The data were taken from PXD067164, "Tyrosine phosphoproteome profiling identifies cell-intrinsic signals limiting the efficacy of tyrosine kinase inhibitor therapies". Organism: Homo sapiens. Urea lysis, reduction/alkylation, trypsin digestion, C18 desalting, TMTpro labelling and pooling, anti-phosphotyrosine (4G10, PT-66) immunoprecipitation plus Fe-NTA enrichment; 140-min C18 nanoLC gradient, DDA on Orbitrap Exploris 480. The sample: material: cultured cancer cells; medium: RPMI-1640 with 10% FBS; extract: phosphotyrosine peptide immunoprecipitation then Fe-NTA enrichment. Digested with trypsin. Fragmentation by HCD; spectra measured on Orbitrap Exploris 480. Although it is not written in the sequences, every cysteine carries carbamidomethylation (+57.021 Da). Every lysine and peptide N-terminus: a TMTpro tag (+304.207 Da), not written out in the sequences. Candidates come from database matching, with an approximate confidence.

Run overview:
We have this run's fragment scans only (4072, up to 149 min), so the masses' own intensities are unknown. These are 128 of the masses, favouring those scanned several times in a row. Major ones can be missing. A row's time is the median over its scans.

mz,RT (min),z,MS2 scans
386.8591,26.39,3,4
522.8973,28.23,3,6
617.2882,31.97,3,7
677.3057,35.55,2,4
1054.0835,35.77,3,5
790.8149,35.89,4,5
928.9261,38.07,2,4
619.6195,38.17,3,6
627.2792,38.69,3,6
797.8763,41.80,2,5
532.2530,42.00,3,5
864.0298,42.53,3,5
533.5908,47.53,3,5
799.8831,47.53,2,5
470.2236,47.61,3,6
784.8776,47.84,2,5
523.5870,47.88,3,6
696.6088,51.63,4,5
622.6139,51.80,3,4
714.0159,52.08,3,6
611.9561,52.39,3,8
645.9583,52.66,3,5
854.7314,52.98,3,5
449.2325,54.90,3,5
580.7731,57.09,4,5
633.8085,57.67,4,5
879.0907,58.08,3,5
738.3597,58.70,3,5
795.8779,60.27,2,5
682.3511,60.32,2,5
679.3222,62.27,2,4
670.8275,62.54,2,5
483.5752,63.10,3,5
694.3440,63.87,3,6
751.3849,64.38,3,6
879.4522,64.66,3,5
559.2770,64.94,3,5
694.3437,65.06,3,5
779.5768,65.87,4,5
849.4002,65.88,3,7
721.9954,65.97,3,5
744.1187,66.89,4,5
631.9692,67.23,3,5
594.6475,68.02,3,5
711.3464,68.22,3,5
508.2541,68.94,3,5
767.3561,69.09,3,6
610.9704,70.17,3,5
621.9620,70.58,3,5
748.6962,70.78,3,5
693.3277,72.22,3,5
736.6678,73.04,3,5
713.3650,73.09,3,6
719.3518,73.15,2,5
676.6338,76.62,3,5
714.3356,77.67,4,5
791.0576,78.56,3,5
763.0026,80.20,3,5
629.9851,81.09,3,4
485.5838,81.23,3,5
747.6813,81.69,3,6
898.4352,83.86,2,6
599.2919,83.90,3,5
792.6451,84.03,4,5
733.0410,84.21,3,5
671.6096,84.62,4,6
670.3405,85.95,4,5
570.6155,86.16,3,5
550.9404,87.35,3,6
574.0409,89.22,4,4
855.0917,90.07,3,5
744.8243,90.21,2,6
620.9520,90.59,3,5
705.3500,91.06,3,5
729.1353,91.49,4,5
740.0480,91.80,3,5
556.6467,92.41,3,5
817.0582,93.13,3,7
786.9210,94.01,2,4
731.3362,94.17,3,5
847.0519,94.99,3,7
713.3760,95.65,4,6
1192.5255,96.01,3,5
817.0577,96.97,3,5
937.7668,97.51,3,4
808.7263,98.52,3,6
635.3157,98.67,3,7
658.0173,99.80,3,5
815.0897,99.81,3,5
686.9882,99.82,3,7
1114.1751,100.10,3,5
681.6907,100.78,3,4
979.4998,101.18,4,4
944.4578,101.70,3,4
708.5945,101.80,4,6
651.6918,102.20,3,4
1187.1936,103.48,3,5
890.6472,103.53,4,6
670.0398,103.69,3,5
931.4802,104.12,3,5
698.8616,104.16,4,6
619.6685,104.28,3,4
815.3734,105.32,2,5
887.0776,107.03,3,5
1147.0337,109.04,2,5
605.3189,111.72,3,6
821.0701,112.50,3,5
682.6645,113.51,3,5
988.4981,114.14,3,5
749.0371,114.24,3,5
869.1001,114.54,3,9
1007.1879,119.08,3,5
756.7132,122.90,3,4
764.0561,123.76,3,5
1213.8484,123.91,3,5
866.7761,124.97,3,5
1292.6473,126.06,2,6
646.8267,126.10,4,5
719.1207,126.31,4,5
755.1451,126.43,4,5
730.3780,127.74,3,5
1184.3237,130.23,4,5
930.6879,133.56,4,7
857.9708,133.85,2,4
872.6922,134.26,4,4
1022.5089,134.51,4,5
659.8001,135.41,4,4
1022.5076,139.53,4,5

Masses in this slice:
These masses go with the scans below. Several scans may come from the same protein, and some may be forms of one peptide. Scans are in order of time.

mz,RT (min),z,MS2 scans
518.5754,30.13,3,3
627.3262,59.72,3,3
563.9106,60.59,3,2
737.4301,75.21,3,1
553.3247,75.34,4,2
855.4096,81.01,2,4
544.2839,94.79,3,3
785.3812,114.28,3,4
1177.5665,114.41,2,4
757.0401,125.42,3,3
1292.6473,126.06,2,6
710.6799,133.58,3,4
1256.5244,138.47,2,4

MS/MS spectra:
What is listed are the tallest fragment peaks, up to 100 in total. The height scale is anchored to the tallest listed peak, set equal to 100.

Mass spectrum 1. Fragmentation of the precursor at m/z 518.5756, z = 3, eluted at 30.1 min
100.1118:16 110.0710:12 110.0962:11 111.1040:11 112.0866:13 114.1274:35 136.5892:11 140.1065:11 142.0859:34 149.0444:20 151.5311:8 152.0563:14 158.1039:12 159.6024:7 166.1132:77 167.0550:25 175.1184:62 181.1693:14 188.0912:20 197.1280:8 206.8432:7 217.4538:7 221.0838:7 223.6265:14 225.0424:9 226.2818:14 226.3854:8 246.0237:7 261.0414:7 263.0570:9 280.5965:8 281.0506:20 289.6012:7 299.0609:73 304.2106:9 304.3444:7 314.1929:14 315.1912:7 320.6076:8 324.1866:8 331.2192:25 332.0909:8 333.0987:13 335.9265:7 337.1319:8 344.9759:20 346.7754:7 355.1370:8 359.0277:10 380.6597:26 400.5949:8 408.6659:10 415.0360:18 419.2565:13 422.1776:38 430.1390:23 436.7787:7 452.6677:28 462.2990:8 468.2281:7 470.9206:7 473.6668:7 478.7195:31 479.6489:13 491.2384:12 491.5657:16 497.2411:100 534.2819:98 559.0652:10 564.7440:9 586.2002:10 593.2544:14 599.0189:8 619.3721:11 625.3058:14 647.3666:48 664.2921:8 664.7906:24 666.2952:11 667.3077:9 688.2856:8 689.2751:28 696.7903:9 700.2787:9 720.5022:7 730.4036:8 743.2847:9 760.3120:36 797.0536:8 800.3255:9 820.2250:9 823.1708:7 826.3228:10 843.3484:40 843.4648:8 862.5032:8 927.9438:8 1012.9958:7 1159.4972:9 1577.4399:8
Marked peaks:
175.12	y(1)
331.22	y(2)
166.11	y(2)++
223.63	y(3)++
689.28	y(4)
760.31	y(5)
380.66	y(5)++
419.26	b(2)
534.28	b(3)
647.37	b(4)
314.19	y(2)-NH3
743.28	y(5)-NH3
843.35	y(6)-CH4SO
730.40	b(5)-CH4SO
1159.50	b(8)-CH4SO
619.37	a(4)
497.24	prec-CH4SO+++
586.20	internal-AY[+79.9663]DR
112.09	imm(R-NH3)
Top hit: GGDLM[+15.9949]AY[+79.9663]DRR
Certainty: very high, 99%
Protein: Heterogeneous nuclear ribonucleoprotein K (HNRNPK, P61978)

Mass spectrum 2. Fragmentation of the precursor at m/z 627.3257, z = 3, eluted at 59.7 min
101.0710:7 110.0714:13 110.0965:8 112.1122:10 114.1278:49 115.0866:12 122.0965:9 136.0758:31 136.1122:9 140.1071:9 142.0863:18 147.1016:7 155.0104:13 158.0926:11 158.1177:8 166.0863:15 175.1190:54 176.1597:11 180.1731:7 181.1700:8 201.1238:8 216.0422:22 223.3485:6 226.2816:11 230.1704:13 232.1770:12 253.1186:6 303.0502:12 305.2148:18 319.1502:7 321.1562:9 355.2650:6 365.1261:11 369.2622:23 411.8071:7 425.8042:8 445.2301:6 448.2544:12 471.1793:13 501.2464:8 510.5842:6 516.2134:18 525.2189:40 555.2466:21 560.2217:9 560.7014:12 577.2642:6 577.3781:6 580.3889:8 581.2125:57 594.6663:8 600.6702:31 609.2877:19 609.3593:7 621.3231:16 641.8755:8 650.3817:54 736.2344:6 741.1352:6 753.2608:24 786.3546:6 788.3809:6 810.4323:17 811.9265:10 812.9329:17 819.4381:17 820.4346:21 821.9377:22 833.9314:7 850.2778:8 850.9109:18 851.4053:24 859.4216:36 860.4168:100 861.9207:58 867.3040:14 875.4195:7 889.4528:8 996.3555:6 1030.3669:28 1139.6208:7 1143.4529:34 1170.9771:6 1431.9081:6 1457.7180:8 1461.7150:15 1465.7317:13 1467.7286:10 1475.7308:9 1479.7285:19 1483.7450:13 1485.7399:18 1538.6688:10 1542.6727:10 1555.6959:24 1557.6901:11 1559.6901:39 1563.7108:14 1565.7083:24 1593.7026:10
Marked peaks:
175.12	y(1)
581.21	y(3)
753.26	y(5)
867.30	y(6)
1030.37	y(7)
1143.45	y(8)
369.26	b(1)++
425.80	b(2)++
650.38	b(6)++
158.09	y(1)-NH3
321.16	y(2)-NH3
736.23	y(5)-NH3
850.28	y(6)-NH3
594.67	prec-H3PO4+++
621.32	prec-H2O+++
136.08	imm(Y)
216.04	imm(Y(ph))
305.21	whole tag
Top hit: KIYNGDY[+79.9663]YR
Certainty: high, 85%
Close rivals: KIYNGDYY[+79.9663]R, very low, 10%
Protein: Tyrosine-protein kinase receptor UFO (AXL, P30530)

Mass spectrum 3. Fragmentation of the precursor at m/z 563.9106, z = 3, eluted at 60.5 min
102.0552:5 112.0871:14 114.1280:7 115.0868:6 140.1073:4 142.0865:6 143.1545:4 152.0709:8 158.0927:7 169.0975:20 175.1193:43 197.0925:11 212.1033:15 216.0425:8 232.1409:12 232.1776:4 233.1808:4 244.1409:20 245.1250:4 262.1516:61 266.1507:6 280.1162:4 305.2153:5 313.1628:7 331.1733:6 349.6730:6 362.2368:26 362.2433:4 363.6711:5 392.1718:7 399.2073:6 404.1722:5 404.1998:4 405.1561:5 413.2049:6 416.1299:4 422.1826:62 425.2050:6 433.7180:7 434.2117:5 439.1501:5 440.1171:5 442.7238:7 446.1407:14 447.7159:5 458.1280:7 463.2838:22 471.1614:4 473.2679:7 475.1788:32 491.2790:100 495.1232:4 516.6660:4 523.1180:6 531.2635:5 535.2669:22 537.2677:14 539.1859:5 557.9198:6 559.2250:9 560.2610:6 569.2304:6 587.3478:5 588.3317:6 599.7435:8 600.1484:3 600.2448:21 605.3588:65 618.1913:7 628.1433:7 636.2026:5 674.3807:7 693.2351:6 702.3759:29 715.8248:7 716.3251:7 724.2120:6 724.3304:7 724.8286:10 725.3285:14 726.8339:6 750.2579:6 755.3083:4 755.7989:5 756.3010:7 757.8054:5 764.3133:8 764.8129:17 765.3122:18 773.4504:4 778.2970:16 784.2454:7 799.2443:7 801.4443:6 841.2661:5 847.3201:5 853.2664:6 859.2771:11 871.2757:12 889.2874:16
Marked peaks:
175.12	y(1)
262.15	y(2)
362.24	b(1)
491.28	b(2)
158.09	y(1)-NH3
244.14	y(2)-H2O
245.13	y(2)-NH3
473.27	b(2)-H2O
463.28	a(2)
102.06	imm(E)
112.09	imm(R-NH3)
216.04	imm(Y(ph))
305.22	whole tag
Top hit: GEYLMDY[+79.9663]DGSR
Certainty: moderate, 65%
Close rivals: GEY[+79.9663]LMDYDGSR, very low, 20%
Protein: Zinc finger translocation-associated protein (ZFTA, C9JLR9)

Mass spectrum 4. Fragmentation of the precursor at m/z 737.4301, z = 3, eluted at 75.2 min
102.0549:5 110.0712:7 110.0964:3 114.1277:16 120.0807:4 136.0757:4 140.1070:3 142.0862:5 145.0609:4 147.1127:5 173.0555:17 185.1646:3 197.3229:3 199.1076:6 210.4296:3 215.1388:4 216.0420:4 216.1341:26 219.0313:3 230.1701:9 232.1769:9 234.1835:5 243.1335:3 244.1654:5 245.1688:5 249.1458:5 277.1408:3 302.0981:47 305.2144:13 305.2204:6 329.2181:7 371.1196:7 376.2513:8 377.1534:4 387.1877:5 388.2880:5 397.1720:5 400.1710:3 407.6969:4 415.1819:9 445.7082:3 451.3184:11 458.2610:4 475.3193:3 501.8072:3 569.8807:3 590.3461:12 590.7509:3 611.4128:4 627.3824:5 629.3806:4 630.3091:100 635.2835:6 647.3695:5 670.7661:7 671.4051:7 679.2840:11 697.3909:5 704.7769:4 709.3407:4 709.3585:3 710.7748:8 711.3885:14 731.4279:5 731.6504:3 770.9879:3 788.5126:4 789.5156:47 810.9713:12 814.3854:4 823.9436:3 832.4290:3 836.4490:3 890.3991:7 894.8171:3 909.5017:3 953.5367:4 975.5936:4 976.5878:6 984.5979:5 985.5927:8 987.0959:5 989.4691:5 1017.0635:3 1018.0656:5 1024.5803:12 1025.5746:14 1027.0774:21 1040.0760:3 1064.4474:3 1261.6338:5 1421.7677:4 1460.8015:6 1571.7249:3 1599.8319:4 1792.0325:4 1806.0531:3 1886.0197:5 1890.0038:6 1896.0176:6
Marked peaks:
451.32	y(1)
789.52	y(4)
611.41	y(5)++
810.97	y(8)++
376.25	b(1)
475.32	b(2)
590.35	b(3)
647.37	b(4)
890.40	b(5)
989.47	b(6)
1421.77	b(7)
711.39	b(7)++
823.94	b(9)++
909.50	y(10)-NH3++
704.78	prec-H3PO4+++
731.43	prec-H2O+++
136.08	imm(Y)
216.04	imm(Y(ph))
305.21	whole tag
Top hit: AVDGY[+79.9663]VKPQIK
Certainty: very high, 99%
Protein: Signal transducer and activator of transcription 5B (STAT5B, P51692) (or a close relative)

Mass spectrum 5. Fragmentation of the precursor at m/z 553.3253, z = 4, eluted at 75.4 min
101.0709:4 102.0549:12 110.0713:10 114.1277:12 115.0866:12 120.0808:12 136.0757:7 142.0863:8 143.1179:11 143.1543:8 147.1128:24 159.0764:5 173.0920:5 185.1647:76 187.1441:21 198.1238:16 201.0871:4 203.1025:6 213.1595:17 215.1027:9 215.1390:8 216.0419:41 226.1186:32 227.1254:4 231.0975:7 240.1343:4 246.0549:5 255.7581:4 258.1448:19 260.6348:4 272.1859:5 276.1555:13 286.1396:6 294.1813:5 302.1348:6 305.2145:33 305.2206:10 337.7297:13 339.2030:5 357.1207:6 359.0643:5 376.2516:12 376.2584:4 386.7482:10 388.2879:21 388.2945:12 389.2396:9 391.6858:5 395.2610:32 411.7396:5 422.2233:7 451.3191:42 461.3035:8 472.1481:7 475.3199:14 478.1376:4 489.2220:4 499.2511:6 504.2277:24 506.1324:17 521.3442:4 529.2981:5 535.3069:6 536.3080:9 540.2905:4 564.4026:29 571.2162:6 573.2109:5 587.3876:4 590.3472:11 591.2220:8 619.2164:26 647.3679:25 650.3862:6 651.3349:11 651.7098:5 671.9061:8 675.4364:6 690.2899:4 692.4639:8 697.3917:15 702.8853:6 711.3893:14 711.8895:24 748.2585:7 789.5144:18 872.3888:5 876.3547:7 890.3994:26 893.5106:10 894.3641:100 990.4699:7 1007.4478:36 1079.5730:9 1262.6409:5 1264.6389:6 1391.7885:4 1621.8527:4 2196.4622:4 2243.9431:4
The same neutral mass as scan 4, in a different charge state and at about the same time. Shared peaks include that scan's b(1), b(2), b(3), b(4), b(5), b(7)++, y(1) and y(4).
Marked peaks:
451.32	y(1)
564.40	y(2)
692.46	y(3)
789.51	y(4)
395.26	y(4)++
376.25	b(1)
475.32	b(2)
590.35	b(3)
647.37	b(4)
890.40	b(5)
711.39	b(7)++
675.44	y(3)-NH3
386.75	y(4)-NH3++
872.39	b(5)-H2O
339.20	internal-PQI
101.07	imm(Q)
136.08	imm(Y)
216.04	imm(Y(ph))
305.21	whole tag
711.89	b(7)++ 13C
Top hit: AVDGY[+79.9663]VKPQIK
Certainty: very high, 99%
Protein: Signal transducer and activator of transcription 5B (STAT5B, P51692) (or a close relative)

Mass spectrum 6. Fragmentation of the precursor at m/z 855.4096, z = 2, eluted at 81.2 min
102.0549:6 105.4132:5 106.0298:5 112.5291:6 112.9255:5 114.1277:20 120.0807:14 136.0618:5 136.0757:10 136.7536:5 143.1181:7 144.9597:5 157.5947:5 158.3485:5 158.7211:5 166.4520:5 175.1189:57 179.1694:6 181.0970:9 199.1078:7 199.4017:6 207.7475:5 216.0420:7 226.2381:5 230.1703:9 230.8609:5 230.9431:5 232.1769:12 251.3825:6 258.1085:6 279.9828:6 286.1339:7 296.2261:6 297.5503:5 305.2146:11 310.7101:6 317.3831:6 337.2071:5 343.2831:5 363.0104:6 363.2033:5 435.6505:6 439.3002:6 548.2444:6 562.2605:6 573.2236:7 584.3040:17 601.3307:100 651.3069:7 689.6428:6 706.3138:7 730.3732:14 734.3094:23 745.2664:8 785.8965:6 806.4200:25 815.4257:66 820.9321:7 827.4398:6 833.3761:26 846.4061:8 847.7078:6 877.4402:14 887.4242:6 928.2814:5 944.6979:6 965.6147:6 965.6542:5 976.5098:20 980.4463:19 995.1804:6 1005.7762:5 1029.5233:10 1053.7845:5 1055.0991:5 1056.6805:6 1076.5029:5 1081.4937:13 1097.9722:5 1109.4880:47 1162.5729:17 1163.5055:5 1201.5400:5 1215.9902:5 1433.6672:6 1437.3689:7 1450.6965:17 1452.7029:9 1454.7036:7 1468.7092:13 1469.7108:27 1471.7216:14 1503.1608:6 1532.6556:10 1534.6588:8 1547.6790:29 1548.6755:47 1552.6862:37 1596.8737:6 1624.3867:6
Marked peaks:
175.12	y(1)
601.33	y(5)
730.37	y(6)
877.44	y(7)
976.51	y(8)
1162.57	y(10)
548.24	b(1)
734.31	b(3)
833.38	b(4)
980.45	b(5)
1109.49	b(6)
584.30	y(5)-NH3
706.31	a(3)
1081.49	a(6)
806.42	prec-H3PO4++
846.41	prec-H2O++
102.05	imm(E)
120.08	imm(F)
136.08	imm(Y)
216.04	imm(Y(ph))
305.21	whole tag
Top hit: Y[+79.9663]GEVFEPTVER
Certainty: very high, 99%
Protein: Tyrosine-protein kinase receptor UFO (AXL, P30530)

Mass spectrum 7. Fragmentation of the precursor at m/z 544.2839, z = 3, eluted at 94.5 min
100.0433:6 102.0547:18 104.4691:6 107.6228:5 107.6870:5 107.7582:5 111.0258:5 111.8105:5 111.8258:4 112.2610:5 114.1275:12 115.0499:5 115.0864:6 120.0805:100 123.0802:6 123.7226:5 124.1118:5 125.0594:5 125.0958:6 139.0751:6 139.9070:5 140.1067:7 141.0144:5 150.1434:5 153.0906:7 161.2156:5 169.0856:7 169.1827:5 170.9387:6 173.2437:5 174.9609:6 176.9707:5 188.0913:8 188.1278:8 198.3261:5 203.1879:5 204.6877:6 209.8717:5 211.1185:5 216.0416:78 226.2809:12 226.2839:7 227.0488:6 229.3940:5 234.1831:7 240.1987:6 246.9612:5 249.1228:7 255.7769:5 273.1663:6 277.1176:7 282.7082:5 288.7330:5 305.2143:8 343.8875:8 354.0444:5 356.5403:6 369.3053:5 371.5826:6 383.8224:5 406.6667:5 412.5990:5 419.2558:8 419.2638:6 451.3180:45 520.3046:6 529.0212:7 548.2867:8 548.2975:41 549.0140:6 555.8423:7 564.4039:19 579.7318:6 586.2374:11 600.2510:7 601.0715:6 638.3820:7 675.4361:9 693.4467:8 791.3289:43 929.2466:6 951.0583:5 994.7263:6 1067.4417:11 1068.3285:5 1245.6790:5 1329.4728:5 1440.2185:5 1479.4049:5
Marked peaks:
451.32	y(1)
564.40	y(2)
282.71	y(2)++
693.45	y(3)
419.26	b(1)
548.30	b(2)
791.33	b(3)
1067.44	b(5)
675.44	y(3)-H2O
520.30	a(2)
102.05	imm(E)
120.08	imm(F)
216.04	imm(Y(ph))
305.21	whole tag
Top hit: NEY[+79.9663]FELK
Certainty: very high, 99%
Protein: SLIT and NTRK-like protein 6 (SLITRK6, Q9H5Y7)

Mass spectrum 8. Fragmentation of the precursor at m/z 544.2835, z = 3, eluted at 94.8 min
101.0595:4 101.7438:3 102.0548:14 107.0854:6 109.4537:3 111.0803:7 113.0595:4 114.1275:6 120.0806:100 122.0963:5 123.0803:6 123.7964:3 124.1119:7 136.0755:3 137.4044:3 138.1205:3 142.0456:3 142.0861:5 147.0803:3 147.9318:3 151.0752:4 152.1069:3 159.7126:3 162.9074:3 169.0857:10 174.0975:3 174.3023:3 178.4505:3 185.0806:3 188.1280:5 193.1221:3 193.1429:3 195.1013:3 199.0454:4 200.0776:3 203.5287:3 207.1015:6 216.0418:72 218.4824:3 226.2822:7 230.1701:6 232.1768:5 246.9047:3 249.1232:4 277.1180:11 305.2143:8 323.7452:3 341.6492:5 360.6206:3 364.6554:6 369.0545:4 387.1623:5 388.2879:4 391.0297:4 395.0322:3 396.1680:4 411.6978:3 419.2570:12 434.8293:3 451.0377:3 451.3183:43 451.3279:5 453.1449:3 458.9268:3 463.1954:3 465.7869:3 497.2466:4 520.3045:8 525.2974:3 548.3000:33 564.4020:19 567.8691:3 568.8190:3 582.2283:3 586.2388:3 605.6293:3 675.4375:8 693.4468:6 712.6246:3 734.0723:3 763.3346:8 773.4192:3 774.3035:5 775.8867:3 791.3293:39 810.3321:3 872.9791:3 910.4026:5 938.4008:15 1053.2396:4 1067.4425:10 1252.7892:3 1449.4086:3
Same precursor as scan 7 and at about the same time. Recurring here: that scan's b(1), b(2), b(3), b(5), y(1), y(2) and y(3).
Marked peaks:
451.32	y(1)
564.40	y(2)
693.45	y(3)
419.26	b(1)
548.30	b(2)
791.33	b(3)
938.40	b(4)
1067.44	b(5)
675.44	y(3)-H2O
774.30	b(3)-NH3
520.30	a(2)
763.33	a(3)
910.40	a(4)
249.12	internal-FE-CO
277.12	internal-FE
102.05	imm(E)
120.08	imm(F)
136.08	imm(Y)
216.04	imm(Y(ph))
305.21	whole tag
Top hit: NEY[+79.9663]FELK
Certainty: very high, 99%
Protein: SLIT and NTRK-like protein 6 (SLITRK6, Q9H5Y7)

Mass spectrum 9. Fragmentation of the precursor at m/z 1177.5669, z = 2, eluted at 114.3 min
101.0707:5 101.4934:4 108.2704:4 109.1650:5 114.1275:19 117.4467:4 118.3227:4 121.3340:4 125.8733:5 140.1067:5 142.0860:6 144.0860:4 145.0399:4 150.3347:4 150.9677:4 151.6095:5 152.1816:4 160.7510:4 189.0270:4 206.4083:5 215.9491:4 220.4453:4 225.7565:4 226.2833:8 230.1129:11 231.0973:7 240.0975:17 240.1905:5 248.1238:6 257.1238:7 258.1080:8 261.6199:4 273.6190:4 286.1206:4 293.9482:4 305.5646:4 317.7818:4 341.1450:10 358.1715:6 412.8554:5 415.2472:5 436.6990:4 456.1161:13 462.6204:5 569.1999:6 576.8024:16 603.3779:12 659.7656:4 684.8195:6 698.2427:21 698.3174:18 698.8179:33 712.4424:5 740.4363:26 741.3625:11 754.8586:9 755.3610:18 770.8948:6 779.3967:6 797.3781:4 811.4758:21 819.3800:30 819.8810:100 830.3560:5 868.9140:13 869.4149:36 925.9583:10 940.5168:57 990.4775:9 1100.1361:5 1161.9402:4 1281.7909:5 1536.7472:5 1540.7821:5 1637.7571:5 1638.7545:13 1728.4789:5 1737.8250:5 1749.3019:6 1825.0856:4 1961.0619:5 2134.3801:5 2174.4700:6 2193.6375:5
Marked peaks:
248.12	y(2)
603.38	b(3)
740.44	b(4)
811.48	b(5)
940.52	b(6)
576.80	b(8)++
698.32	b(9)++
754.86	b(10)++
1637.76	b(11)
819.38	b(11)++
868.91	b(12)++
230.11	y(2)-H2O
231.10	y(2)-NH3
358.17	y(3)-H2O
712.44	a(4)
456.12	internal-PDY[+79.9663]
569.20	internal-PDY[+79.9663]L
698.24	internal-PDY[+79.9663]LE
101.07	imm(Q)
Top hit: ANLHAEPDY[+79.9663]LEVLEQQT
Certainty: very high, 99%
Protein: SLIT and NTRK-like protein 6 (SLITRK6, Q9H5Y7)

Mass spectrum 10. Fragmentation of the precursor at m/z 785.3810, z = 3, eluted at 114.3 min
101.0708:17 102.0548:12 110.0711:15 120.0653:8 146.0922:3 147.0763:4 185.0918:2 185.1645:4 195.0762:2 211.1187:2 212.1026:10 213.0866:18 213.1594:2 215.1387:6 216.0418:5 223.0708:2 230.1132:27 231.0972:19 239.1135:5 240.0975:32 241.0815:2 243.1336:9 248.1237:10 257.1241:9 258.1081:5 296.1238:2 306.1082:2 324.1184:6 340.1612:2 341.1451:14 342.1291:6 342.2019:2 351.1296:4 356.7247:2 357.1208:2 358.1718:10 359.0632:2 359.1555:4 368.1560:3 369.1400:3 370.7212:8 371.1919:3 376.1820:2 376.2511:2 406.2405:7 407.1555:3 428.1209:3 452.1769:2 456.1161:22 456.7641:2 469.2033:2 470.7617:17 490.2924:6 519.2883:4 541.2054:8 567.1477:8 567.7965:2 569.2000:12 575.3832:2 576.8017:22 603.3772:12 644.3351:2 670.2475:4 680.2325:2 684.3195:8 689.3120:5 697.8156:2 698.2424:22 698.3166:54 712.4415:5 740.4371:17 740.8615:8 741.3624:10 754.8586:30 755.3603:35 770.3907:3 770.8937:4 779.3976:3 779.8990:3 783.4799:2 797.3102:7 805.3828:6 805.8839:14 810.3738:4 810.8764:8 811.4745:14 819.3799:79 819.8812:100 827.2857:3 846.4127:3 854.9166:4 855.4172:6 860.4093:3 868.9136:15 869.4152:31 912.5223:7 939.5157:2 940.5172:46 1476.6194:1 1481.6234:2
Same neutral mass as scan 9, at another charge and at about the same time. Recurring here: scan 9's b(5), b(6), b(8)++, b(9)++, b(10)++, b(11)++, b(12)++ and y(2).
Marked peaks:
120.07	y(1)
248.12	y(2)
376.18	y(3)
846.41	y(7)
376.25	b(1)
490.29	b(2)
603.38	b(3)
740.44	b(4)
370.72	b(4)++
811.47	b(5)
406.24	b(5)++
940.52	b(6)
470.76	b(6)++
519.29	b(7)++
576.80	b(8)++
698.32	b(9)++
754.86	b(10)++
819.38	b(11)++
868.91	b(12)++
102.05	y(1)-H2O
230.11	y(2)-H2O
231.10	y(2)-NH3
358.17	y(3)-H2O
359.16	y(3)-NH3
567.80	b(8)-H2O++
689.31	b(9)-H2O++
810.37	b(11)-H2O++
575.38	a(3)
712.44	a(4)
783.48	a(5)
912.52	a(6)
185.09	internal-PD-CO
185.16	internal-VL-CO
213.09	internal-PD
213.16	internal-VL
215.14	internal-LE-CO
240.10	internal-EQ-H2O
243.13	internal-LE
257.12	internal-QQ
258.11	internal-EQ
324.12	internal-EPD-H2O
342.13	internal-EPD
342.20	internal-LEV
357.12	internal-Y[+79.9663]L
359.06	internal-DY[+79.9663]
371.19	internal-LEQ
456.12	internal-PDY[+79.9663]
569.20	internal-PDY[+79.9663]L
698.24	internal-PDY[+79.9663]LE
797.31	internal-PDY[+79.9663]LEV
101.07	imm(Q)
110.07	imm(H)
216.04	imm(Y(ph))
755.36	b(10)++ 13C
810.88	b(11)-H2O++ 13C
819.88	b(11)++ 13C
869.42	b(12)++ 13C
Top hit: ANLHAEPDY[+79.9663]LEVLEQQT
Certainty: very high, 99%
Protein: SLIT and NTRK-like protein 6 (SLITRK6, Q9H5Y7)

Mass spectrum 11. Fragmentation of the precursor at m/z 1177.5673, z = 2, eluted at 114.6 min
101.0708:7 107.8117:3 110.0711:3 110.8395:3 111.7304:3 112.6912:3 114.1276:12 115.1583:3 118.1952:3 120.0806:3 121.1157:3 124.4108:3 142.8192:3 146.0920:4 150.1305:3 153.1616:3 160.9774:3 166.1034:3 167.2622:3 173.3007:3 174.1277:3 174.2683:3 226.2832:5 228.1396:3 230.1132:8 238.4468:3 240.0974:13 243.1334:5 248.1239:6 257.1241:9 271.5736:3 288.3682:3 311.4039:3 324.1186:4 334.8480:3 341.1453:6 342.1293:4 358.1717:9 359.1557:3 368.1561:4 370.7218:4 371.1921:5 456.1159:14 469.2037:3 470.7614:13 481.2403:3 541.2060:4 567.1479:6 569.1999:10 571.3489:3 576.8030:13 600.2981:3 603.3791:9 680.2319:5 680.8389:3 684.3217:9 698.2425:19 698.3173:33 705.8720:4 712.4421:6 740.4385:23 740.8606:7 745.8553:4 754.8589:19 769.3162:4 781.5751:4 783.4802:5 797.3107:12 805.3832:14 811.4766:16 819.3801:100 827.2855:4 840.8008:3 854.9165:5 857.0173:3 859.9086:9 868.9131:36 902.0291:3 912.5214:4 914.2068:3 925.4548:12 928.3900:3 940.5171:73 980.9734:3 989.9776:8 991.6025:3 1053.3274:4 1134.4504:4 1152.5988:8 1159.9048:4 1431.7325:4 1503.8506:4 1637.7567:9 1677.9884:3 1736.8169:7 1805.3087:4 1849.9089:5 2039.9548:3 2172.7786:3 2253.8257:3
Same precursor as scan 9 and at about the same time. Shared peaks include scan 9's b(6), b(8)++, b(9)++, b(10)++, b(11), b(11)++, b(12)++ and y(2).
Marked peaks:
248.12	y(2)
603.38	b(3)
740.44	b(4)
811.48	b(5)
940.52	b(6)
1152.60	b(8)
576.80	b(8)++
698.32	b(9)++
754.86	b(10)++
1637.76	b(11)
819.38	b(11)++
1736.82	b(12)
868.91	b(12)++
1849.91	b(13)
925.45	b(13)++
989.98	b(14)++
230.11	y(2)-H2O
358.17	y(3)-H2O
359.16	y(3)-NH3
600.30	y(5)-H2O
745.86	b(10)-H2O++
859.91	b(12)-H2O++
980.97	b(14)-H2O++
712.44	a(4)
783.48	a(5)
912.52	a(6)
243.13	internal-LE
257.12	internal-QQ
324.12	internal-EPD-H2O
342.13	internal-EPD
371.19	internal-LEQ
456.12	internal-PDY[+79.9663]
569.20	internal-PDY[+79.9663]L
698.24	internal-PDY[+79.9663]LE
797.31	internal-PDY[+79.9663]LEV
101.07	imm(Q)
110.07	imm(H)
Top hit: ANLHAEPDY[+79.9663]LEVLEQQT
Certainty: very high, 99%
Protein: SLIT and NTRK-like protein 6 (SLITRK6, Q9H5Y7)

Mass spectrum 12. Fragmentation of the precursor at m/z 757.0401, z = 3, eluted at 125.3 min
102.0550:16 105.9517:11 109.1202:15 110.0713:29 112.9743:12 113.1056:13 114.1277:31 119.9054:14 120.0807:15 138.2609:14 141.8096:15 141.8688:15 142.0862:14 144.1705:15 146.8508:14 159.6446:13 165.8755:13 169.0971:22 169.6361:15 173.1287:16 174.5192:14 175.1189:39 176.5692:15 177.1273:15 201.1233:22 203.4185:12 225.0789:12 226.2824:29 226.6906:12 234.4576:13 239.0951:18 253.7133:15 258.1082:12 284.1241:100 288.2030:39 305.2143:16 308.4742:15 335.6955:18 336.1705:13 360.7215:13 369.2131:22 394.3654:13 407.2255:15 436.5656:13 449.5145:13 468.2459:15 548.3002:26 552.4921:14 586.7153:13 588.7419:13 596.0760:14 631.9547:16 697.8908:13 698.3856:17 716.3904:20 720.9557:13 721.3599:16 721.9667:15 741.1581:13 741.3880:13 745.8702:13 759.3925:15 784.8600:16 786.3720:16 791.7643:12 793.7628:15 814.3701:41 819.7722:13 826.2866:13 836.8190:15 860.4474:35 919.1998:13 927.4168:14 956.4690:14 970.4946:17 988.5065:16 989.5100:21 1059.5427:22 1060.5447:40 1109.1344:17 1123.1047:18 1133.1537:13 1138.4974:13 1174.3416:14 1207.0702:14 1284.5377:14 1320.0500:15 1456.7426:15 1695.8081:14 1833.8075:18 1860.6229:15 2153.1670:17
Marked peaks:
175.12	y(1)
288.20	y(2)
759.39	y(6)
860.45	y(7)
988.51	y(8)
1059.54	y(9)
814.37	b(5)
741.39	y(6)-H2O
970.49	y(8)-H2O
548.30	b(3)-H3PO4
716.39	b(5)-H3PO4
786.37	a(5)
102.06	imm(E)
305.21	whole tag
Top hit: SSS[+79.9663]PAPADIAQTVQEDLR
Certainty: moderate, 65%
Close rivals: SS[+79.9663]SPAPADIAQTVQEDLR, very low, 20%; S[+79.9663]SSPAPADIAQTVQEDLR, very low, 5%
Protein: Ras GTPase-activating protein-binding protein 1 (G3BP1, Q13283)

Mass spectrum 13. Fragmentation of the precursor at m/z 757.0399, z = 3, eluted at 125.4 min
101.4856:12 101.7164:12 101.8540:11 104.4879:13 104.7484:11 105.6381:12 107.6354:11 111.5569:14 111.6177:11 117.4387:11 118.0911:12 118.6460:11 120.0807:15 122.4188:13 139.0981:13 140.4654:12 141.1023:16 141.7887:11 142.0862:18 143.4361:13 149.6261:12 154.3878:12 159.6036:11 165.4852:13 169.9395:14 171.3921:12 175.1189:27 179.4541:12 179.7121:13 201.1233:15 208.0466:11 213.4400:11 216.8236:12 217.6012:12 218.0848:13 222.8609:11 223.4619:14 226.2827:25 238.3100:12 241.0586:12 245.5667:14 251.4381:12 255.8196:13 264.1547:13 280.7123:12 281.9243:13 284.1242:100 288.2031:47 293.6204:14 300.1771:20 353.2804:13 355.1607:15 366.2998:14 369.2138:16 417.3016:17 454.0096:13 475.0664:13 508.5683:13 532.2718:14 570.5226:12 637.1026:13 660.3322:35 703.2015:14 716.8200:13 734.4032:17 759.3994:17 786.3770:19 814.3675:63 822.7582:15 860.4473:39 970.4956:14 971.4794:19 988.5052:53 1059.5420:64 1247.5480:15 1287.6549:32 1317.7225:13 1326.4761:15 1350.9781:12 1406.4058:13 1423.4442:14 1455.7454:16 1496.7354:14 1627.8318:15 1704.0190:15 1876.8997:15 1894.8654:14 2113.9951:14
Marked peaks:
175.12	y(1)
288.20	y(2)
532.27	y(4)
660.33	y(5)
759.40	y(6)
860.45	y(7)
988.51	y(8)
1059.54	y(9)
1287.65	y(11)
1455.75	y(13)
814.37	b(5)
970.50	y(8)-H2O
971.48	y(8)-NH3
786.38	a(5)
284.12	internal-PAD
355.16	internal-APAD
Top hit: SSS[+79.9663]PAPADIAQTVQEDLR
Certainty: moderate, 75%
Close rivals: SS[+79.9663]SPAPADIAQTVQEDLR, very low, 15%; S[+79.9663]SSPAPADIAQTVQEDLR, very low, 5%
Protein: Ras GTPase-activating protein-binding protein 1 (G3BP1, Q13283)

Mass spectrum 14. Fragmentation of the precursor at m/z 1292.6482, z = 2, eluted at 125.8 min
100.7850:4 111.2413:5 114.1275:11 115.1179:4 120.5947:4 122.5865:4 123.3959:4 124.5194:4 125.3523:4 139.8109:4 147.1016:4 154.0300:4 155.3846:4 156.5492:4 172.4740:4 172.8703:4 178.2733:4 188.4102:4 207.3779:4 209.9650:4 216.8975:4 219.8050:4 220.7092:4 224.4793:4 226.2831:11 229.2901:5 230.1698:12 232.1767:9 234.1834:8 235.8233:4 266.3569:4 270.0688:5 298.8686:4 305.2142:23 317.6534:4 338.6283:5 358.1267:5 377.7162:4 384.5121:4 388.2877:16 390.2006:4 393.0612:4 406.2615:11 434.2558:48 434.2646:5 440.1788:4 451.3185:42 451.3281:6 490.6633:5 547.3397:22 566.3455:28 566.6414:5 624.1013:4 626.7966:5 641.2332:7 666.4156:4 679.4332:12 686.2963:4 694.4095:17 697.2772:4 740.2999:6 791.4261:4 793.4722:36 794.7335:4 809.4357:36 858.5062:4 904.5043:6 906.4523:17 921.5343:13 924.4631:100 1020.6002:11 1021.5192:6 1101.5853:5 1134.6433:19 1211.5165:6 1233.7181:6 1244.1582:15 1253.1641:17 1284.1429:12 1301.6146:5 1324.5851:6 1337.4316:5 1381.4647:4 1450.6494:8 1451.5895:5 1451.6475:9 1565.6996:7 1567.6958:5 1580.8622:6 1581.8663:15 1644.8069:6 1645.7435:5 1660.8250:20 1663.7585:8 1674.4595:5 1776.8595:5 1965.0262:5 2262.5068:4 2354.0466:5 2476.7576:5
Marked peaks:
451.32	y(1)
566.35	y(2)
679.43	y(3)
793.47	y(4)
921.53	y(5)
1020.60	y(6)
1134.64	y(7)
1233.72	y(8)
1660.83	y(11)
434.26	b(1)
547.34	b(2)
694.41	b(3)
809.44	b(4)
924.46	b(5)
1021.52	b(6)
1450.65	b(9)
1663.76	b(11)
904.50	y(5)-NH3
791.43	b(4)-H2O
906.45	b(5)-H2O
1645.74	b(11)-H2O
406.26	a(1)
666.42	a(3)
1284.14	prec-NH3++
641.23	internal-PSY[+79.9663]VN
740.30	internal-PSY[+79.9663]VNV
305.21	whole tag
1451.65	b(9) 13C
Top hit: ELFDDPSY[+79.9663]VNVQNLDK
Certainty: very high, 98%
Protein: SHC-transforming protein 1 (SHC1, P29353)

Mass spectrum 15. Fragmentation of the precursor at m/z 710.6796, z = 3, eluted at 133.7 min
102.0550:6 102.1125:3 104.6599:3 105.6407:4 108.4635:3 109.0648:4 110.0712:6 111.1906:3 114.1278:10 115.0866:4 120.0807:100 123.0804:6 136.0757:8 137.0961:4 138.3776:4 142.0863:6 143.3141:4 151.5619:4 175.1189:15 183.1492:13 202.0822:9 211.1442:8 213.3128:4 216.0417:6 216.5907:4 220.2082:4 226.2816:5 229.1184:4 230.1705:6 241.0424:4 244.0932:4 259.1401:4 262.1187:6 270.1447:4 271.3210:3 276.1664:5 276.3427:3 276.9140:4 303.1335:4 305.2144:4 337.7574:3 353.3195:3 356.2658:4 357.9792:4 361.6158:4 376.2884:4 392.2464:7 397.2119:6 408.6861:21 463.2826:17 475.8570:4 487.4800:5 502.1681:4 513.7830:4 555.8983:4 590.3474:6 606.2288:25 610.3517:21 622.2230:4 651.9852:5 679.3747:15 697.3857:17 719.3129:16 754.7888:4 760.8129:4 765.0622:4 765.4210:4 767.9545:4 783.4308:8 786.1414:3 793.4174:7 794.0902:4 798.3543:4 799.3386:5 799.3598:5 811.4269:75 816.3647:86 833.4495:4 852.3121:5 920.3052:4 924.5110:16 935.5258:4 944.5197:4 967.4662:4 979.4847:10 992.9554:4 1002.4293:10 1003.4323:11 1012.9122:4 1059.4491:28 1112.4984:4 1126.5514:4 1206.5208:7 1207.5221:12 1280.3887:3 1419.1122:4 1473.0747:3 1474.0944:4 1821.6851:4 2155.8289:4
Marked peaks:
175.12	y(1)
276.17	y(2)
606.23	y(4)
719.31	y(5)
816.36	y(6)
408.69	y(6)++
1002.43	y(8)
1059.45	y(9)
1206.52	y(10)
392.25	b(1)
463.28	b(2)
610.35	b(3)
697.39	b(4)
811.43	b(5)
924.51	b(6)
259.14	y(2)-NH3
502.17	y(3)-NH3
798.35	y(6)-H2O
799.34	y(6)-NH3
679.37	b(4)-H2O
793.42	b(5)-H2O
783.43	a(5)
183.15	internal-PL-CO
202.08	internal-SN
211.14	internal-PL
244.09	internal-GGE
262.12	internal-FGG
102.06	imm(E)
120.08	imm(F)
136.08	imm(Y)
216.04	imm(Y(ph))
305.21	whole tag
1003.43	y(8) 13C
Top hit: SAFSNLFGGEPLSY[+79.9663]TR
Certainty: very high, 99%
Protein: Transferrin receptor protein 1 (TFRC, P02786)

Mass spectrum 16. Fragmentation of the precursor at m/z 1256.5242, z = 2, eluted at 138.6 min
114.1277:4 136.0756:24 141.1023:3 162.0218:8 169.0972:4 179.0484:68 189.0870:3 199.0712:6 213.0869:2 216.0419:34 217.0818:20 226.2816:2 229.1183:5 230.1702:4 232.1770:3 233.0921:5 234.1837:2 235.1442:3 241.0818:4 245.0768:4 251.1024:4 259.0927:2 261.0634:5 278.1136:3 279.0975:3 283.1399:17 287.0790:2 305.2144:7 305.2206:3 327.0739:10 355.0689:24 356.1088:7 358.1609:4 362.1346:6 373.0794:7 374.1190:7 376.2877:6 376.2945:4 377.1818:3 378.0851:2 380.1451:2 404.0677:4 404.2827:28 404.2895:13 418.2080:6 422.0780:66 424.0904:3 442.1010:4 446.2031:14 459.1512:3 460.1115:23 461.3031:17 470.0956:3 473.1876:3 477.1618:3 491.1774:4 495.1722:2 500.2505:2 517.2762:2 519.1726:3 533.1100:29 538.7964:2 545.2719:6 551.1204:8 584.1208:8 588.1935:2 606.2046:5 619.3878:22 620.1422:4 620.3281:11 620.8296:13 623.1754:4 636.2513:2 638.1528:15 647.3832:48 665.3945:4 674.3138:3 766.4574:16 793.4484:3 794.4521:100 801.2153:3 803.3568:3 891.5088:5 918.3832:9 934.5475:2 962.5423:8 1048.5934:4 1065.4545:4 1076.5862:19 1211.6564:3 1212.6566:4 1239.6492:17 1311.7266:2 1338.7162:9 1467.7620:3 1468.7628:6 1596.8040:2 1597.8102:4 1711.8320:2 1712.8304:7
Marked peaks:
179.05	y(1)
422.08	y(2)
551.12	y(3)
638.15	y(4)
801.22	y(5)
404.28	b(1)
461.30	b(2)
647.38	b(3)
794.45	b(4)
891.51	b(5)
962.54	b(6)
1076.59	b(7)
1239.65	b(8)
1338.72	b(9)
1467.76	b(10)
1596.80	b(11)
1711.83	b(12)
404.07	y(2)-H2O
533.11	y(3)-H2O
620.14	y(4)-H2O
376.29	a(1)
619.39	a(3)
766.46	a(4)
934.55	a(6)
1048.59	a(7)
1211.66	a(8)
141.10	internal-PA-CO
169.10	internal-PA
189.09	internal-SE-CO
199.07	internal-SE-H2O
217.08	internal-SE
229.12	internal-VE
233.09	internal-YS-H2O
241.08	internal-EE-H2O
245.08	internal-ED
251.10	internal-YS
259.09	internal-EE
278.11	internal-NY
279.10	internal-DY
283.14	internal-PAN
355.07	internal-EY[+79.9663]-H2O
356.11	internal-EED-H2O
358.16	internal-VEE
362.13	internal-YSE-H2O
373.08	internal-EY[+79.9663]
374.12	internal-EED
377.18	internal-NYV
380.15	internal-YSE
442.10	internal-SEY[+79.9663]-H2O
446.20	internal-PANY
460.11	internal-SEY[+79.9663]
473.19	internal-VEED
495.17	internal-EDYS
545.27	internal-PANYV
623.18	internal-YSEY[+79.9663]
674.31	internal-PANYVE
136.08	imm(Y)
216.04	imm(Y(ph))
305.21	whole tag
1212.66	a(8) 13C
1597.81	b(11) 13C
Top hit: VGWFPANYVEEDYSEY[+79.9663]C
Certainty: very high, 99%
Protein: Proto-oncogene vav (VAV1, P15498)

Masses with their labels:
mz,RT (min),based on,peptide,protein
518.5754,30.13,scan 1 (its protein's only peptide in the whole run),GGDLM[+15.9949]AY[+79.9663]DRR,HNRNPK (rests on one peptide)
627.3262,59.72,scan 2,KIYNGDY[+79.9663]YR (site uncertain),AXL
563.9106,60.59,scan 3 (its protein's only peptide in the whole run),GEYLMDY[+79.9663]DGSR (site uncertain),ZFTA (rests on one peptide)
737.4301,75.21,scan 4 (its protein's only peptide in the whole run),AVDGY[+79.9663]VKPQIK,STAT5B (or a close relative) (rests on one peptide)
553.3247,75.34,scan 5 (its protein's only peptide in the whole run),AVDGY[+79.9663]VKPQIK,STAT5B (or a close relative) (rests on one peptide)
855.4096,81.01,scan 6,Y[+79.9663]GEVFEPTVER,AXL
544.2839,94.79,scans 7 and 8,NEY[+79.9663]FELK,SLITRK6
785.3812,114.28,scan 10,ANLHAEPDY[+79.9663]LEVLEQQT,SLITRK6
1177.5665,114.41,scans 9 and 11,ANLHAEPDY[+79.9663]LEVLEQQT,SLITRK6
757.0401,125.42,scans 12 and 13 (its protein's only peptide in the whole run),SSS[+79.9663]PAPADIAQTVQEDLR (site uncertain),G3BP1 (rests on one peptide)
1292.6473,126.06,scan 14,ELFDDPSY[+79.9663]VNVQNLDK,SHC1
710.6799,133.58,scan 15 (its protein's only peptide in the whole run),SAFSNLFGGEPLSY[+79.9663]TR,TFRC (rests on one peptide)
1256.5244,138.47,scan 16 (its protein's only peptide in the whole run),VGWFPANYVEEDYSEY[+79.9663]C,VAV1 (rests on one peptide)

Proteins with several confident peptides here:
- Scans 2 and 6: 2 peptides of Tyrosine-protein kinase receptor UFO (AXL, P30530). These scans cover residues 481-491 and 696-704 of its 894 residues.
- Scans 7, 8, 9, 10 and 11: 2 peptides of SLIT and NTRK-like protein 6 (SLITRK6, Q9H5Y7). These scans cover residues 818-841 of its 841 residues.